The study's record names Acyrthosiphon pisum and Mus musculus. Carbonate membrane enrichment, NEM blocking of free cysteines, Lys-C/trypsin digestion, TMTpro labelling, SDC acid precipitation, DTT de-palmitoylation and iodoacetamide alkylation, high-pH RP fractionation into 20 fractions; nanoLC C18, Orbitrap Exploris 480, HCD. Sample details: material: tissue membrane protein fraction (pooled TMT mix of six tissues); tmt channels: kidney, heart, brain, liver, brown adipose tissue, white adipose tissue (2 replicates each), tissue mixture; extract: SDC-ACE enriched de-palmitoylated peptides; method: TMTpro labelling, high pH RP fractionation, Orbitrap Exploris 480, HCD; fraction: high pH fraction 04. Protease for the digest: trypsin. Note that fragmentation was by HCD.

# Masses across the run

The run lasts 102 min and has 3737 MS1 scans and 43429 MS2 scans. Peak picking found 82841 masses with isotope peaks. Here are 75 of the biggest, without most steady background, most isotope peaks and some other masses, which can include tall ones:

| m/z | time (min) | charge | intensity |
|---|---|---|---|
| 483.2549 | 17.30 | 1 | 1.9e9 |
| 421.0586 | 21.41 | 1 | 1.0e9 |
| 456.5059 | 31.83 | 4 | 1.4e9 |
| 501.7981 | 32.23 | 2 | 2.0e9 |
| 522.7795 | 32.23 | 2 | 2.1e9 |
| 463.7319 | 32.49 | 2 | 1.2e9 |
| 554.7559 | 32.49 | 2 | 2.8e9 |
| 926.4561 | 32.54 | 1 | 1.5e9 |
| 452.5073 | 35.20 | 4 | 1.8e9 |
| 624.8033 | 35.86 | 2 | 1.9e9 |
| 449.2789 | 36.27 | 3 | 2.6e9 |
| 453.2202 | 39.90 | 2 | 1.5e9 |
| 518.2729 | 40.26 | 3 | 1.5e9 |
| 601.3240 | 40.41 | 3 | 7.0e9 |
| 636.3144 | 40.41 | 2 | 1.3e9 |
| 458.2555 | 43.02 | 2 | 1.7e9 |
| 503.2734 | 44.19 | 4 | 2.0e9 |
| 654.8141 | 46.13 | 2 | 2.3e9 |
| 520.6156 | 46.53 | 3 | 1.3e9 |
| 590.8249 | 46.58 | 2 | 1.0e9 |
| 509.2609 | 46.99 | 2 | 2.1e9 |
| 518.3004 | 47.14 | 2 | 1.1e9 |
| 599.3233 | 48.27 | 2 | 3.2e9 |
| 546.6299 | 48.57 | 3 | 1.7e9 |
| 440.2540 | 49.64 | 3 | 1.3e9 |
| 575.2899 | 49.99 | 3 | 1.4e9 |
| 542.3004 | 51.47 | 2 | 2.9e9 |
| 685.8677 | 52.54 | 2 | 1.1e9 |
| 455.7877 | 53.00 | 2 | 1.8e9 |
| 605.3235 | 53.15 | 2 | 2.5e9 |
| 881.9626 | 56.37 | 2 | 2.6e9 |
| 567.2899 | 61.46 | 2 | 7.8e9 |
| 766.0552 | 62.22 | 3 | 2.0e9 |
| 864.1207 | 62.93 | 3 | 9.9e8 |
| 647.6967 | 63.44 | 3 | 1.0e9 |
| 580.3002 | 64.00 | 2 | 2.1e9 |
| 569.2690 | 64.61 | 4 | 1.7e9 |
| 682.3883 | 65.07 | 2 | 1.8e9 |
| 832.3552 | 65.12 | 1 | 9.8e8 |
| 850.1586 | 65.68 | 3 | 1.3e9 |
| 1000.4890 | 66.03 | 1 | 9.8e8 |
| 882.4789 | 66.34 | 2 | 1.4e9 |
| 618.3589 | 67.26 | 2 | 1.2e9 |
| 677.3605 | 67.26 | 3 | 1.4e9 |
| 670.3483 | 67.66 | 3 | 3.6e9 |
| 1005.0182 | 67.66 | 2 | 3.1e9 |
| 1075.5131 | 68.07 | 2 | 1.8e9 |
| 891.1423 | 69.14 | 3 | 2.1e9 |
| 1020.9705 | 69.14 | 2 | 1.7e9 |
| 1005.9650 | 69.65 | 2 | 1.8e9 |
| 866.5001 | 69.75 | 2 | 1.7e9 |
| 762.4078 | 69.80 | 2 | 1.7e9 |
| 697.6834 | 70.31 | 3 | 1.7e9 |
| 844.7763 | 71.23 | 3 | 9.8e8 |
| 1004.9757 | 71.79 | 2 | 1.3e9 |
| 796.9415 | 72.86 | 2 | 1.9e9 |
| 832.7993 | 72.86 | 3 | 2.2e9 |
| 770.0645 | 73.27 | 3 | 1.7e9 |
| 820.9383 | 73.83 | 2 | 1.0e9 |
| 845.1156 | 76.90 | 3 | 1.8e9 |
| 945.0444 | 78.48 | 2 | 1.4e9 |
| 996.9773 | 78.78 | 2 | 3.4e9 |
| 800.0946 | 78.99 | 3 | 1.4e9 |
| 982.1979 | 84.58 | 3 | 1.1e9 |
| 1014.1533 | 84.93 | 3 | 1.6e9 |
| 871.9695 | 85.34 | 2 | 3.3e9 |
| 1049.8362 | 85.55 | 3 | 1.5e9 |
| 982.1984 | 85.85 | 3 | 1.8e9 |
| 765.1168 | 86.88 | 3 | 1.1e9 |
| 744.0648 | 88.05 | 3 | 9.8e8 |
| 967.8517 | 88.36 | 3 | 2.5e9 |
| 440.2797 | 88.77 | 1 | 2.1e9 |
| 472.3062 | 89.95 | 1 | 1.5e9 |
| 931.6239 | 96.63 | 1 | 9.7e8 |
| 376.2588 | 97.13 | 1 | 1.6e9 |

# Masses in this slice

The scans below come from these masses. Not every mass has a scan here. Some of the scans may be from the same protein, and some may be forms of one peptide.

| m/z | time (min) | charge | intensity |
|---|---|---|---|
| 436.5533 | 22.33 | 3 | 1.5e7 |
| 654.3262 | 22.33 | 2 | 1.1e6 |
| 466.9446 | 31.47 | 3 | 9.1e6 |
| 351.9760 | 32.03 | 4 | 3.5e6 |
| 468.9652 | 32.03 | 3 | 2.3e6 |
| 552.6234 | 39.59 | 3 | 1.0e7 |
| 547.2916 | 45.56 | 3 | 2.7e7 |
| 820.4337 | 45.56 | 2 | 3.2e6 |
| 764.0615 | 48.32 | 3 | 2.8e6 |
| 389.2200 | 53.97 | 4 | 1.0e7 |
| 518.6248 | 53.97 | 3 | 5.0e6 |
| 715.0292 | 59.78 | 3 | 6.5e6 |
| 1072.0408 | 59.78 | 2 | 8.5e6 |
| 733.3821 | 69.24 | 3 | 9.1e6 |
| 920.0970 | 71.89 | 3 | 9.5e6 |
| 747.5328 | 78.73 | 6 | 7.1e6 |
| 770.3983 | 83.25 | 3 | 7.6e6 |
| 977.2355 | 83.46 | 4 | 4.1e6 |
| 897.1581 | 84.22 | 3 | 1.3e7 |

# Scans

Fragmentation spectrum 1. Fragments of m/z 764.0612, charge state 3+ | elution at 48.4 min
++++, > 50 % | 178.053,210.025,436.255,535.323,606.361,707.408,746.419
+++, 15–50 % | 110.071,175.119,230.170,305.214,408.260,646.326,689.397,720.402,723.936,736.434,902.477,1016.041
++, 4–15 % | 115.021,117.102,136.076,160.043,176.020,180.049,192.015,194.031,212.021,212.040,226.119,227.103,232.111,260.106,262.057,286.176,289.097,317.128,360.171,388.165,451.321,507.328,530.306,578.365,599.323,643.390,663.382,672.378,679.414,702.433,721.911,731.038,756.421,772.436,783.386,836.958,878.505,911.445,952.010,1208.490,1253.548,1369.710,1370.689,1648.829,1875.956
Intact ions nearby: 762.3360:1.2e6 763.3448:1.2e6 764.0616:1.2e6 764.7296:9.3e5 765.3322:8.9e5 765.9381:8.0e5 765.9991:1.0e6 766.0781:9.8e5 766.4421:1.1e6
Ions assigned:
- 110.07: Imm-H
- 902.48: y15++
- 175.12: y1+
- 646.33: y8+
- 305.21: tag ion
- 1016.04: y18++
- 836.96: y14++
- 783.39: y9+
- 388.17: b4+
- 317.13: b3+
- 672.38: y11++
- 952.01: y16++
- 772.44: y13++
- 260.11: b2+
- 911.45: y10+
- 721.91: y12++
- 232.11: a2+
- 731.04: y19+++
- 360.17: a4+
Top candidate: VC(cam)GAVMETVK(tmtpro)QHGAGAGGTR
Assignment confidence: 99%
Source protein: 5-aminolevulinate synthase, non-specific, mitochondrial (Alas1, Q8VC19)

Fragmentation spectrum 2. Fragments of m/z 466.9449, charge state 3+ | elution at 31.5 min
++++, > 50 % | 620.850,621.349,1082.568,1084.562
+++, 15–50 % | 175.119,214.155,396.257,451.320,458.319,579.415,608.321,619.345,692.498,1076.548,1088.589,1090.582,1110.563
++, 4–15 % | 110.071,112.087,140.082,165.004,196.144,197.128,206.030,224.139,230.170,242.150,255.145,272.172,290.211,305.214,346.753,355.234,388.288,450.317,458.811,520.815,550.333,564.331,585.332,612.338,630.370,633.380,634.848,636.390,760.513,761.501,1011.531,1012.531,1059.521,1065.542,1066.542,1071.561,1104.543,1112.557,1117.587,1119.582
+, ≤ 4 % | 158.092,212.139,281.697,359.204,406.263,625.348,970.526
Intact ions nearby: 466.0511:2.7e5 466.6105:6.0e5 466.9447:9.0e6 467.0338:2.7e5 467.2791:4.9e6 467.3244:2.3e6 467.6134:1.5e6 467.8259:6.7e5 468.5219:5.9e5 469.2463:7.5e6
Ions assigned:
- 396.26: y4++
- 608.32: b3+
- 175.12: y1+
- 564.33: b5++
- 255.15: y2-NH3+
- 520.82: b4++
- 305.21: tag ion
- 272.17: y2+
- 112.09: Imm-R-NH3
- 158.09: y1-NH3+
- 406.26: b1+
- 359.20: y3+
Top candidate: (tmtpro)-TSDK(tmtpro)SPR
Assignment confidence: 90%
Source protein: Synaptophysin-like protein 2 (Sypl2, O89104)

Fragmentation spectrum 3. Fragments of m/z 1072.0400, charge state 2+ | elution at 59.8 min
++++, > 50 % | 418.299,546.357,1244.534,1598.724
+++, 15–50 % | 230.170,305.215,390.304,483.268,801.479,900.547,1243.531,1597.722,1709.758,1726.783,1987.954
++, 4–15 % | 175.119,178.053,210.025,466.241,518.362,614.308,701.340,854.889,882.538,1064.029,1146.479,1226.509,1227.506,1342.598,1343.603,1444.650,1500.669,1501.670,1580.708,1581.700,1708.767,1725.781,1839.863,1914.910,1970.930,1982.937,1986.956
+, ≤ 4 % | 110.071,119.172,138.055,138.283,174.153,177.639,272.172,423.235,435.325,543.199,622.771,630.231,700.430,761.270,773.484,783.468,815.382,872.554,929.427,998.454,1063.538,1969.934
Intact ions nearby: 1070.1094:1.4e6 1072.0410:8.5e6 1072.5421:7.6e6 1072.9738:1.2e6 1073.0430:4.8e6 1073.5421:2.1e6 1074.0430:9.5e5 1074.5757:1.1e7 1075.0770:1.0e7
Ions assigned:
- 1244.53: y12+ M+1
- 546.36: b2+
- 418.30: b1+
- 1243.53: y12+
- 1597.72: y16+
- 390.30: a1+
- 305.22: tag ion
- 900.55: b6+
- 801.48: b5+
- 483.27: y5+
- 1709.76: y17-NH3+ M+1
- 518.36: a2+
- 466.24: y5-NH3+
- 1708.77: y17-NH3+
- 1227.51: y12-NH3+ M+1
- 1581.70: y16-NH3+ M+1
- 1226.51: y12-NH3+
- 1725.78: y17+
- 701.34: y7+
- 175.12: y1+
- 614.31: y6+
- 1580.71: y16-NH3+
- 1342.60: y13+
- 882.54: b6-H2O+
- 1500.67: y15+
- 1146.48: y11+
- 783.47: b5-H2O+
- 700.43: b4+
- 815.38: y8+
- 872.55: a6+
- 773.48: a5+
- 929.43: y9+
- 630.23: internal PGC(cam)NNS
- 543.20: internal PGC(cam)NN
- 272.17: y2+
Top candidate: (tmtpro)-IQPGTVPGC(cam)NNSMPGGPR
Assignment confidence: 99%
Source protein: Phospholipid phosphatase-related protein type 4 (Plppr4, Q7TME0)

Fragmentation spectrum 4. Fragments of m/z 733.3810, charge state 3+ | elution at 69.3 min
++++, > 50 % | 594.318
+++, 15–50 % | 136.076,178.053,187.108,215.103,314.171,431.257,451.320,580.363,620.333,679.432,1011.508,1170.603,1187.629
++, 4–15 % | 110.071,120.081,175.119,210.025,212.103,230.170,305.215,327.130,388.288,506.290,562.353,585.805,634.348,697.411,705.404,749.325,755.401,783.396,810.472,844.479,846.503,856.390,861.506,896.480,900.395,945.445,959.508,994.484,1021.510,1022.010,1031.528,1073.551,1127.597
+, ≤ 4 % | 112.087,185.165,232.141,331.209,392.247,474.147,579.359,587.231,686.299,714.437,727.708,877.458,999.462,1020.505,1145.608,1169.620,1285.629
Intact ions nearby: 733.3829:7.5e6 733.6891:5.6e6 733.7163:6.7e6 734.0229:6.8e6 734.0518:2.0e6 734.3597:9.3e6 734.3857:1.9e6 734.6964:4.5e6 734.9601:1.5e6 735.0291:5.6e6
Ions assigned:
- 594.32: y11++
- 431.26: y8++
- 1011.51: b6+
- 1187.63: y11+
- 136.08: Imm-Y
- 620.33: b3+
- 1170.60: y11-NH3+
- 175.12: y1+
- 783.40: b4+
- 861.51: y8+
- 120.08: Imm-F
- 305.22: tag ion
- 697.41: y7-NH3+
- 585.81: y11-NH3++
- 844.48: y8-NH3+
- 327.13: internal DPN
- 755.40: a4+
- 896.48: b5+
- 1073.55: y10-NH3+
- 994.48: b6-NH3+
- 506.29: b2+
- 959.51: y9-NH3+
- 212.10: internal PN
- 392.25: b1+
- 714.44: y7+
- 1169.62: y11-H2O+
- 1285.63: y12-NH3+
- 232.14: y2+
- 112.09: Imm-R-NH3
- 727.71: parent-NH3+++
- 331.21: y3+
Top candidate: (tmtpro)-SNNYLDPNDFGAVRVGR
Assignment confidence: 99%
Source protein: AarF domain-containing protein kinase 1 (Adck1, Q9D0L4)

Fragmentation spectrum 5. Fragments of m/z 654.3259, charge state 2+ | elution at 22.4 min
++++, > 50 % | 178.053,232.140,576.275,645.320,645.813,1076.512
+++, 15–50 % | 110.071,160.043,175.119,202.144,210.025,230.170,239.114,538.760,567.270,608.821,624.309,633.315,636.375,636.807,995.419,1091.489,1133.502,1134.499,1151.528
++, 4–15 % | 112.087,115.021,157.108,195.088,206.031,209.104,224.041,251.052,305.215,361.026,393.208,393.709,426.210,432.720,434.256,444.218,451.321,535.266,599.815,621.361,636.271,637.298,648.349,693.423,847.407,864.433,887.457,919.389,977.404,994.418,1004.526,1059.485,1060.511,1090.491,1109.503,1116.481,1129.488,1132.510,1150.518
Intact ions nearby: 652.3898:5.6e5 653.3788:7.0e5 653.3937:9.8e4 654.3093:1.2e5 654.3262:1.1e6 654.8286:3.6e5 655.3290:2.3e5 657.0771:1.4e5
Ions assigned:
- 645.81: parent-NH3++
- 232.14: y2+
- 645.32: parent-H2O++
- 1076.51: b6+
- 567.27: b7++
- 175.12: y1+
- 538.76: b6++
- 1059.49: b6-NH3+
- 864.43: b4+
- 444.22: y4+
- 434.26: b1+
- 305.22: tag ion
- 432.72: b4++
- 847.41: b4-NH3+
- 426.21: y4-H2O+
- 112.09: Imm-R-NH3
- 157.11: y1-H2O+
Top candidate: (tmtpro)-ENC(cam)RPDGR
Assignment confidence: 85%
Source protein: Exosome complex component RRP43 (Exosc8, Q9D753)

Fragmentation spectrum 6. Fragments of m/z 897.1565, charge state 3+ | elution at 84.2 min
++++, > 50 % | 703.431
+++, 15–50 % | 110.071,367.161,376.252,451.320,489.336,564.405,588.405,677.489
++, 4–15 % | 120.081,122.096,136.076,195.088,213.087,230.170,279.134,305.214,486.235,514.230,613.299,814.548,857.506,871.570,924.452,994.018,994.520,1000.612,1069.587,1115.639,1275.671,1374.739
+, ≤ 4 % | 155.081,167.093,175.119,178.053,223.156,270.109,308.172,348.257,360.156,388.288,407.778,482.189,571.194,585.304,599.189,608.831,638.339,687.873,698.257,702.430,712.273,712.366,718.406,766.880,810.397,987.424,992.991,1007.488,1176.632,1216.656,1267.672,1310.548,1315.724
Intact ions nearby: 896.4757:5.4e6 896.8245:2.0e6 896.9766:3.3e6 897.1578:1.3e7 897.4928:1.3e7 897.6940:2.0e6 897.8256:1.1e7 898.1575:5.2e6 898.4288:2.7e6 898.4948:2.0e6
Ions assigned:
- 703.43: b4+
- 564.41: y2+
- 110.07: Imm-H
- 451.32: y1+
- 588.41: b3+
- 677.49: y3+
- 367.16: internal DPGP
- 489.34: b2+
- 376.25: b1+
- 857.51: b6+
- 994.52: y15++ M+1
- 120.08: Imm-F
- 871.57: y5+
- 994.02: y15++
- 1069.59: b8+
- 1275.67: y8+
- 213.09: internal DP
- 305.21: tag ion
- 814.55: y4+
- 1374.74: y9+
- 514.23: internal PGPDF
- 1000.61: y6+
- 613.30: internal PGPDFV
- 1115.64: y7+
- 195.09: internal GH
- 1216.66: b9+
- 348.26: a1+
- 407.78: y4++
- 638.34: y8++
- 1315.72: b10+
- 360.16: internal PDF
- 687.87: y9++
- 270.11: internal DPG
- 308.17: internal GHI
- 167.09: internal GH-CO
- 155.08: internal PG
Top candidate: (tmtpro)-ALVDPGPDFVVC(cam)DEGHILK(tmtpro)
Assignment confidence: 99%
Source protein: Transcriptional regulator ATRX (Atrx, Q61687)

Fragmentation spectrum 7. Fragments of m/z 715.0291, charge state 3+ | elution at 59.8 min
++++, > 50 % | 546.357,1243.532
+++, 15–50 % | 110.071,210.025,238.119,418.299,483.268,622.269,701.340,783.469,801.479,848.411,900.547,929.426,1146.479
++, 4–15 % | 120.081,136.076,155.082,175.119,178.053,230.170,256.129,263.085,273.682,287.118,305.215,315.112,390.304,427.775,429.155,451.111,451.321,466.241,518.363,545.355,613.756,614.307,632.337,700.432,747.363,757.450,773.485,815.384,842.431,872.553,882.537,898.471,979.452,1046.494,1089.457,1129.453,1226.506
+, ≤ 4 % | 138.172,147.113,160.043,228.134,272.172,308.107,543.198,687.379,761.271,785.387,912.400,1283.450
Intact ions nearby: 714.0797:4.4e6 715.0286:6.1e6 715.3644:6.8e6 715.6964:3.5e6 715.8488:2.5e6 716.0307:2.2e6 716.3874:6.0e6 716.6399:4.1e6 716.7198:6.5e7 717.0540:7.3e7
Same neutral mass as scan 3, at another charge and at about the same time. Recurring here: that scan's y2+, y5+, y6+, y7+, y8+, y9+, y11+ and y12+.
Ions assigned:
- 546.36: b2+
- 1243.53: y12+
- 483.27: y5+
- 783.47: b5-H2O+
- 418.30: b1+
- 801.48: b5+
- 238.12: internal PGT-H2O
- 622.27: y12++
- 1146.48: y11+
- 701.34: y7+
- 900.55: b6+
- 929.43: y9+
- 815.38: y8+
- 700.43: b4+
- 614.31: y6+
- 175.12: y1+
- 1089.46: y10+
- 155.08: internal PG
- 1226.51: y12-NH3+
- 882.54: b6-H2O+
- 466.24: y5-NH3+
- 315.11: internal PGC(cam)
- 256.13: internal PGT
- 305.22: tag ion
- 390.30: a1+
- 773.49: a5+
- 872.55: a6+
- 518.36: a2+
- 429.16: internal PGC(cam)N
- 613.76: y12-NH3++
- 1129.45: y11-NH3+
- 272.17: y2+
- 912.40: y9-NH3+
- 543.20: internal PGC(cam)NN
Top candidate: (tmtpro)-IQPGTVPGC(cam)NNSMPGGPR
Assignment confidence: 99%
Source protein: Phospholipid phosphatase-related protein type 4 (Plppr4, Q7TME0)

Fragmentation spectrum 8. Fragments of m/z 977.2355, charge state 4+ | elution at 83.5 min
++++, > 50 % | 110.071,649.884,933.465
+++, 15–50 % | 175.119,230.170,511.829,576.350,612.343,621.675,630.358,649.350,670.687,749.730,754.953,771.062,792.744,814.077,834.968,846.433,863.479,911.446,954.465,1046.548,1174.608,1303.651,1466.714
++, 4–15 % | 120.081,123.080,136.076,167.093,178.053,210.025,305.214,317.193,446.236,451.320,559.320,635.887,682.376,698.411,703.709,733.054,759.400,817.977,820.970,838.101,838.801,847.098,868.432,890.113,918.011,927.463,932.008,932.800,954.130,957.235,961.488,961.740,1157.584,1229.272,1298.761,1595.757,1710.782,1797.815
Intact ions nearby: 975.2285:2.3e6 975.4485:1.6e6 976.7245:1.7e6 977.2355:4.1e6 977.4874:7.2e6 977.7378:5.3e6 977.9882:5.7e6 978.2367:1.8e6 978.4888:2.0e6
Ions assigned:
- 933.47: y9+
- 649.88: b6++
- 110.07: Imm-H
- 1046.55: y10+
- 1174.61: y11+
- 612.34: y6-H2O+
- 621.68: b11+++
- 846.43: y8+
- 670.69: b12+++
- 863.48: b10++
- 511.83: b4++
- 1303.65: y12+
- 576.35: b5++
- 754.95: b8++
- 630.36: y6+
- 175.12: y1+
- 814.08: b16+++
- 1466.71: y13+
- 771.06: b15+++
- 834.97: b9++
- 954.47: b19+++ M+1
- 911.45: b18+++
- 317.19: y3+
- 136.08: Imm-Y
- 759.40: y7+
- 120.08: Imm-F
- 932.01: b11++
- 1797.82: y16+
- 1595.76: y14+
- 703.71: b13+++
- 559.32: y5+
- 1157.58: y11-NH3+
- 698.41: b7++
- 1298.76: b6+
- 446.24: y4+
- 1710.78: y15+
- 305.21: tag ion
- 954.13: b19+++
- 868.43: b17+++
Top candidate: (tmtpro)-AK(tmtpro)VDEFPLC(cam)GHM(ox)VSDEYEQLSSEALEAAR
Assignment confidence: 99%
Source protein: Large ribosomal subunit protein uL16 (Rpl10, Q6ZWV3) (or a close relative)

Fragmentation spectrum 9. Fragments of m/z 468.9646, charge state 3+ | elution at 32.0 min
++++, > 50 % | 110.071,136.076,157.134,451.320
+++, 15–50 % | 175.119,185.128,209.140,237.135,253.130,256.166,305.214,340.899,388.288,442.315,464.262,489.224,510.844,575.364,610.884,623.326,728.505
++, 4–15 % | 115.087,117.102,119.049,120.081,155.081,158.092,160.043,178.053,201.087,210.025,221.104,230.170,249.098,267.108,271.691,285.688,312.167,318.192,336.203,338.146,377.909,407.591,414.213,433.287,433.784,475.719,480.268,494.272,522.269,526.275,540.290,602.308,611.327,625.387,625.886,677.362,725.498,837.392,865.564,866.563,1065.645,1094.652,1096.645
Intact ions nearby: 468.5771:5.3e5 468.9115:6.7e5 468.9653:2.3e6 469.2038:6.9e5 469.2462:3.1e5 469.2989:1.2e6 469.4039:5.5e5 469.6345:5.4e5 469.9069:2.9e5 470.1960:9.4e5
Ions assigned:
- 110.07: Imm-H
- 451.32: y1+
- 157.13: a2+
- 185.13: b2+
- 442.32: y2++
- 510.84: y3++
- 610.88: y5++
- 305.21: tag ion
- 256.17: b3+
- 575.36: y4++
- 494.27: a5+
- 338.15: internal AEH
- 522.27: b5+
- 407.59: y5+++
Top candidate: ALAEHK(tmtpro)K(tmtpro)
Assignment confidence: 98%
Source protein: AarF domain-containing protein kinase 1 (Adck1, Q9D0L4)

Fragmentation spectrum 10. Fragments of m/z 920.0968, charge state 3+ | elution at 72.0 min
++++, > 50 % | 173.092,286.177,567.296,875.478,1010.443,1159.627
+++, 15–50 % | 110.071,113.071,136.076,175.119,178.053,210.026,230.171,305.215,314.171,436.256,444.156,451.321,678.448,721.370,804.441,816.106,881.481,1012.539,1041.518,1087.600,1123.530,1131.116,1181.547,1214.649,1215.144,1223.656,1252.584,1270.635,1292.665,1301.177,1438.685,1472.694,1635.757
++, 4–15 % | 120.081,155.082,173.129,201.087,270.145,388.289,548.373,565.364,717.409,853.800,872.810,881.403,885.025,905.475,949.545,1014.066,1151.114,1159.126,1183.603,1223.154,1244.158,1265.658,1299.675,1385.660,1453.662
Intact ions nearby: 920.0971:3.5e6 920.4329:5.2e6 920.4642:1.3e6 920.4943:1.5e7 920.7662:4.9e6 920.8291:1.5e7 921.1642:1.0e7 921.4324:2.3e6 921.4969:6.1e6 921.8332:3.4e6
Ions assigned:
- 567.30: b2+
- 875.48: y8+
- 1010.44: b6+
- 804.44: y7+
- 110.07: Imm-H
- 1472.69: y14+
- 1270.64: y12+
- 136.08: Imm-Y
- 436.26: b1+
- 175.12: y1+
- 1635.76: y15+
- 305.22: tag ion
- 1123.53: b7+
- 721.37: b4+
- 1012.54: y9+
- 444.16: internal PGC(cam)E
- 1183.60: y11+
- 1385.66: y13+
- 881.40: b5+
- 717.41: y6+
Top candidate: (tmtpro)-MMPGC(cam)EIYSDSGNHASMIQGIR
Assignment confidence: 99%
Source protein: 5-aminolevulinate synthase, non-specific, mitochondrial (Alas1, Q8VC19)

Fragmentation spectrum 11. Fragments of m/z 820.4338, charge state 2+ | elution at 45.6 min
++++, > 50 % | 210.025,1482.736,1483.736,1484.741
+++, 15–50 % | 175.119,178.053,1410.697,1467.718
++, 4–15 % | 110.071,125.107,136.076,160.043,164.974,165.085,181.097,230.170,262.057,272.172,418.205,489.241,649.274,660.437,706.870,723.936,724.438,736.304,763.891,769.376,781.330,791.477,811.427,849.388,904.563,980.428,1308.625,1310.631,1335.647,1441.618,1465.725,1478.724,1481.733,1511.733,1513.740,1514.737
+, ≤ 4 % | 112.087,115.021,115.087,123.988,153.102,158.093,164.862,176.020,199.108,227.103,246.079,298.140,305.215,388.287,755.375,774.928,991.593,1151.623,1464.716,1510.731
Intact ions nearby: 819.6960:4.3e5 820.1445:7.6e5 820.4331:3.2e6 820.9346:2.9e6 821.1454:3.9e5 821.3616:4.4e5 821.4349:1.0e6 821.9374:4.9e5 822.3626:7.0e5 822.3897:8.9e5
Ions assigned:
- 175.12: y1+
- 763.89: y11++
- 791.48: b4+
- 736.30: y7+
- 418.21: y4+
- 706.87: y10++
- 849.39: y8+
- 980.43: y9+
- 904.56: b5+
- 811.43: parent-H2O++
- 660.44: b3+
- 489.24: y5+
- 649.27: y6+
- 305.22: tag ion
- 755.38: y11-NH3++
- 991.59: b6+
- 158.09: y1-NH3+
- 1151.62: b7+
- 112.09: Imm-R-NH3
Top candidate: INK(tmtpro)MLSC(cam)AGADR
Assignment confidence: 99%
Source protein: Large ribosomal subunit protein uL16 (Rpl10, Q6ZWV3) (or a close relative)

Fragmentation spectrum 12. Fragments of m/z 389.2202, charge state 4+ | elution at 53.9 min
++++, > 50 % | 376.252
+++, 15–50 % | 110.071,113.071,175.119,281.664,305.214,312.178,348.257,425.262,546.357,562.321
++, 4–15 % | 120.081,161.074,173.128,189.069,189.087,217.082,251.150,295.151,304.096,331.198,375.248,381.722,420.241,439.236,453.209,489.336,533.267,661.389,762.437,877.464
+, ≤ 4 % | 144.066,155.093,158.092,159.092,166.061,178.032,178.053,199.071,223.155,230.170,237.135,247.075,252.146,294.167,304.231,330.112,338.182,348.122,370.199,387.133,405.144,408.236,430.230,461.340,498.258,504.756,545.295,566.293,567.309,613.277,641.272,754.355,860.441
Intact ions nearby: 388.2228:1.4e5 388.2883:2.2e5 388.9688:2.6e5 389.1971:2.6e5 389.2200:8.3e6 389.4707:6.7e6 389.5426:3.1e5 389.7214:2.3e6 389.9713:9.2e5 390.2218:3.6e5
Ions assigned:
- 376.25: b1+
- 562.32: y4+
- 175.12: y1+
- 110.07: Imm-H
- 348.26: a1+
- 425.26: y3+
- 312.18: y2+
- 305.21: tag ion
- 281.66: y4++
- 546.36: b3+
- 161.07: internal GM-CO
- 661.39: y5+
- 877.46: y7+
- 439.24: y7++
- 489.34: b2+
- 762.44: y6+
- 189.07: internal GM
- 533.27: y9++
- 295.15: y2-NH3+
- 217.08: internal DT
- 381.72: y6++
- 331.20: y5++
- 189.09: internal DT-CO
- 453.21: internal DTVH
- 251.15: internal HI
- 304.10: internal GMD
- 405.14: internal GMDT
- 223.16: internal HI-CO
- 545.30: y4-NH3+
- 247.08: internal MD
- 237.14: internal VH
- 199.07: internal DT-H2O
- 504.76: y8++
- 430.23: y7-H2O++
- 338.18: internal TVH
- 158.09: y1-NH3+
- 294.17: y2-H2O+
- 408.24: y3-NH3+
- 330.11: internal MDT-H2O
- 348.12: internal MDT
- 461.34: a2+
- 860.44: y7-NH3+
Top candidate: (tmtpro)-ALGMDTVHIHR
Assignment confidence: 99%
Source protein: 5-oxoprolinase (Oplah, Q8K010)

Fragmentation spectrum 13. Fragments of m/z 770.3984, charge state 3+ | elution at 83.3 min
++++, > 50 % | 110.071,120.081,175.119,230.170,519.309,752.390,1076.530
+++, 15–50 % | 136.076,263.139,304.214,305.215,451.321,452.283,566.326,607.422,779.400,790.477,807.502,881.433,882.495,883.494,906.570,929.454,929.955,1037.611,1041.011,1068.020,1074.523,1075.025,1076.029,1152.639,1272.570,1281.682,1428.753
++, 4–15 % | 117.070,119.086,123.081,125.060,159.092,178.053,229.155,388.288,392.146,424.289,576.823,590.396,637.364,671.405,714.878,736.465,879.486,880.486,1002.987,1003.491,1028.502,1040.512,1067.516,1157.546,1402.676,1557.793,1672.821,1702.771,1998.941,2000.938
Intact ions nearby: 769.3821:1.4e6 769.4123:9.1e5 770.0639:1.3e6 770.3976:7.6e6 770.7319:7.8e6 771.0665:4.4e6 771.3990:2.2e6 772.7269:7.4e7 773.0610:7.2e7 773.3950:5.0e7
Ions assigned:
- 120.08: Imm-F
- 519.31: y6++
- 752.39: b4+
- 175.12: y1+
- 881.43: b5+
- 1272.57: b8+
- 452.28: b1+
- 305.22: tag ion
- 1037.61: y6+
- 807.50: y4+
- 607.42: y2+
- 779.40: y10++
- 566.33: b2+
- 929.96: y13++ M+1
- 1152.64: y7+
- 304.21: y2++
- 1281.68: y8+
- 1428.75: y9+
- 790.48: y4-NH3+
- 929.45: y13++
- 906.57: y5+
- 424.29: a1+
- 637.36: b3+
- 1557.79: y10+
- 576.82: y7++
- 1672.82: y11+
- 714.88: y9++
- 1157.55: b7+
- 1028.50: b6+
- 590.40: y2-NH3+
- 392.15: internal DEF
- 736.47: y3+
- 1702.77: b12+
Top candidate: (tmtpro)-FNADEFEDMVAEK(tmtpro)R
Assignment confidence: 99%
Source protein: Large ribosomal subunit protein uL16 (Rpl10, Q6ZWV3)

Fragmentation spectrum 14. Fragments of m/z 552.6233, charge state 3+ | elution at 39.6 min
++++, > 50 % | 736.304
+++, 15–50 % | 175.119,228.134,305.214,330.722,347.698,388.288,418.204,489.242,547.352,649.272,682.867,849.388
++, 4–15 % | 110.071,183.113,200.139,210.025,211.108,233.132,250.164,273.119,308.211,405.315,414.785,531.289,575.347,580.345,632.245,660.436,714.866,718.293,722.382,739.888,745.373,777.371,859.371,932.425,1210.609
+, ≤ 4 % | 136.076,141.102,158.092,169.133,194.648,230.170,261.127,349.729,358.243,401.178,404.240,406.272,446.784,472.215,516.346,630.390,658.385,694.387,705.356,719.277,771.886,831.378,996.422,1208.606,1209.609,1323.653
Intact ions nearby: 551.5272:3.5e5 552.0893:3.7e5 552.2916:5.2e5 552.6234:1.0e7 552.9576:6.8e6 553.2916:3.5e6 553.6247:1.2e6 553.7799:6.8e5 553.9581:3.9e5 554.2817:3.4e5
Against scan 11, the neutral mass is about 16.00 Da heavier. Recurring here: scan 11's b3+, y1+, y4+, y5+, y6+, y7+ and y8+. Moved by the same mass, divided by the ion's charge: scan 11's y9+ to 996.42, y10++ to 714.87, y11++ to 771.89.
Ions assigned:
- 736.30: y7+
- 649.27: y6+
- 849.39: y8+
- 547.35: internal NK(tmtpro)
- 175.12: y1+
- 330.72: b3++
- 305.21: tag ion
- 228.13: b2+
- 489.24: y5+
- 682.87: y10-CH4SO++
- 418.20: y4+
- 932.43: y9-CH4SO+
- 739.89: y11-CH4SO++
- 660.44: b3+
- 211.11: b2-NH3+
- 580.35: internal K(tmtpro)M(ox)
- 233.13: internal M(ox)L-CO
- 200.14: a2+
- 714.87: y10++
- 718.29: y7-H2O+
- 273.12: y2-NH3+
- 531.29: parent-CH4SO+++
- 632.25: y6-NH3+
- 996.42: y9+
- 694.39: internal NK(tmtpro)M(ox)
- 404.24: b4++
- 831.38: y8-H2O+
- 771.89: y11++
- 158.09: y1-NH3+
- 261.13: internal M(ox)L
- 401.18: y4-NH3+
- 719.28: y7-NH3+
- 472.22: y5-NH3+
Top candidate: INK(tmtpro)M(ox)LSC(cam)AGADR
Assignment confidence: 99%
Source protein: Large ribosomal subunit protein uL16 (Rpl10, Q6ZWV3) (or a close relative)

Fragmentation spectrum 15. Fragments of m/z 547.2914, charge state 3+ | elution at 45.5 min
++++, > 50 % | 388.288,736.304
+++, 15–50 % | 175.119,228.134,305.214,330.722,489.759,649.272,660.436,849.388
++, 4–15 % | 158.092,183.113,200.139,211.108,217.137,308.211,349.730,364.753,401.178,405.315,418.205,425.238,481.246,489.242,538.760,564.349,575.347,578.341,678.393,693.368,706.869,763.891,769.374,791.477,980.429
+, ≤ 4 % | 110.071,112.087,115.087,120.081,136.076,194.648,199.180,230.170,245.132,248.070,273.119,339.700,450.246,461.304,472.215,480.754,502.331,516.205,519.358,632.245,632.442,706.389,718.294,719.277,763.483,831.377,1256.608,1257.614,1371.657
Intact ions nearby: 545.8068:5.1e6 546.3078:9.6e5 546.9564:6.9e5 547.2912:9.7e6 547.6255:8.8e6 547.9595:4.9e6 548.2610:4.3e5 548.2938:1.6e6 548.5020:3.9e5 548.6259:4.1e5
Same neutral mass as scan 11, at another charge and at about the same time. The peaks in common include scan 11's y4+, y5+, y6+, y7+, y8+, y9+, y10++ and y11++.
Ions assigned:
- 736.30: y7+
- 330.72: b3++
- 849.39: y8+
- 175.12: y1+
- 228.13: b2+
- 305.21: tag ion
- 649.27: y6+
- 660.44: b3+
- 980.43: y9+
- 489.24: y5+
- 418.21: y4+
- 706.87: y10++
- 678.39: internal NK(tmtpro)M
- 791.48: b4+
- 763.89: y11++
- 211.11: b2-NH3+
- 217.14: internal ML-CO
- 401.18: y4-NH3+
- 158.09: y1-NH3+
- 200.14: a2+
- 564.35: internal K(tmtpro)M
- 112.09: Imm-R-NH3
- 273.12: y2-NH3+
- 718.29: y7-H2O+
- 719.28: y7-NH3+
- 248.07: internal SC(cam)
- 632.25: y6-NH3+
- 831.38: y8-H2O+
- 472.22: y5-NH3+
- 632.44: a3+
- 245.13: internal ML
- 763.48: a4+
Top candidate: INK(tmtpro)MLSC(cam)AGADR
Assignment confidence: 99%
Source protein: Large ribosomal subunit protein uL16 (Rpl10, Q6ZWV3) (or a close relative)

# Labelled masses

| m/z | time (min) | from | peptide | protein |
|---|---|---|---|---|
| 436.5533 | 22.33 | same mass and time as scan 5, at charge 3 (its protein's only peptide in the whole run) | (tmtpro)-ENC(cam)RPDGR | Exosc8 (rests on one peptide) |
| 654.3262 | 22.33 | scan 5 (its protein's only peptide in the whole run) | (tmtpro)-ENC(cam)RPDGR | Exosc8 (rests on one peptide) |
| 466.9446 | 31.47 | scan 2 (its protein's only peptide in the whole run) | (tmtpro)-TSDK(tmtpro)SPR | Sypl2 (rests on one peptide) |
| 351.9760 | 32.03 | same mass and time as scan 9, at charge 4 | ALAEHK(tmtpro)K(tmtpro) | Adck1 |
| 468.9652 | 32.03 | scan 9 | ALAEHK(tmtpro)K(tmtpro) | Adck1 |
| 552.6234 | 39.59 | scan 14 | INK(tmtpro)M(ox)LSC(cam)AGADR | Rpl10 (or a close relative) |
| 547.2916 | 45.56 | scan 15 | INK(tmtpro)MLSC(cam)AGADR | Rpl10 (or a close relative) |
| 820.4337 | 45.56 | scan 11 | INK(tmtpro)MLSC(cam)AGADR | Rpl10 (or a close relative) |
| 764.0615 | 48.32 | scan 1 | VC(cam)GAVMETVK(tmtpro)QHGAGAGGTR | Alas1 |
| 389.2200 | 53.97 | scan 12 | (tmtpro)-ALGMDTVHIHR | Oplah |
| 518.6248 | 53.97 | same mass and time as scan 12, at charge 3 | (tmtpro)-ALGMDTVHIHR | Oplah |
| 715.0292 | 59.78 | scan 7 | (tmtpro)-IQPGTVPGC(cam)NNSMPGGPR | Plppr4 |
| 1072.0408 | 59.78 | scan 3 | (tmtpro)-IQPGTVPGC(cam)NNSMPGGPR | Plppr4 |
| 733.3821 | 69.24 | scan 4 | (tmtpro)-SNNYLDPNDFGAVRVGR | Adck1 |
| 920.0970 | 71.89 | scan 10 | (tmtpro)-MMPGC(cam)EIYSDSGNHASMIQGIR | Alas1 |
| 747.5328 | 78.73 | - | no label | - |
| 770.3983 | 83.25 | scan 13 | (tmtpro)-FNADEFEDMVAEK(tmtpro)R | Rpl10 |
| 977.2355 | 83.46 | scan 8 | (tmtpro)-AK(tmtpro)VDEFPLC(cam)GHM(ox)VSDEYEQLSSEALEAAR | Rpl10 (or a close relative) |
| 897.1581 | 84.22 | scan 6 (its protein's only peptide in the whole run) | (tmtpro)-ALVDPGPDFVVC(cam)DEGHILK(tmtpro) | Atrx (rests on one peptide) |

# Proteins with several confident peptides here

- Scans 1 and 10: 2 peptides of 5-aminolevulinate synthase, non-specific, mitochondrial (Alas1, Q8VC19). These scans cover residues 264-283 and 328-349 of its 642 residues.
- Scans 4 and 9: 2 peptides of AarF domain-containing protein kinase 1 (Adck1, Q9D0L4). These scans cover residues 25-41 and 464-470 of its 525 residues.
- Scans 8, 11, 13, 14 and 15: 3 peptides of Large ribosomal subunit protein uL16 (Rpl10, Q6ZWV3). These scans cover residues 41-69, 99-110 and 176-189 of its 214 residues. 2 of the peptides could also come from a close relative.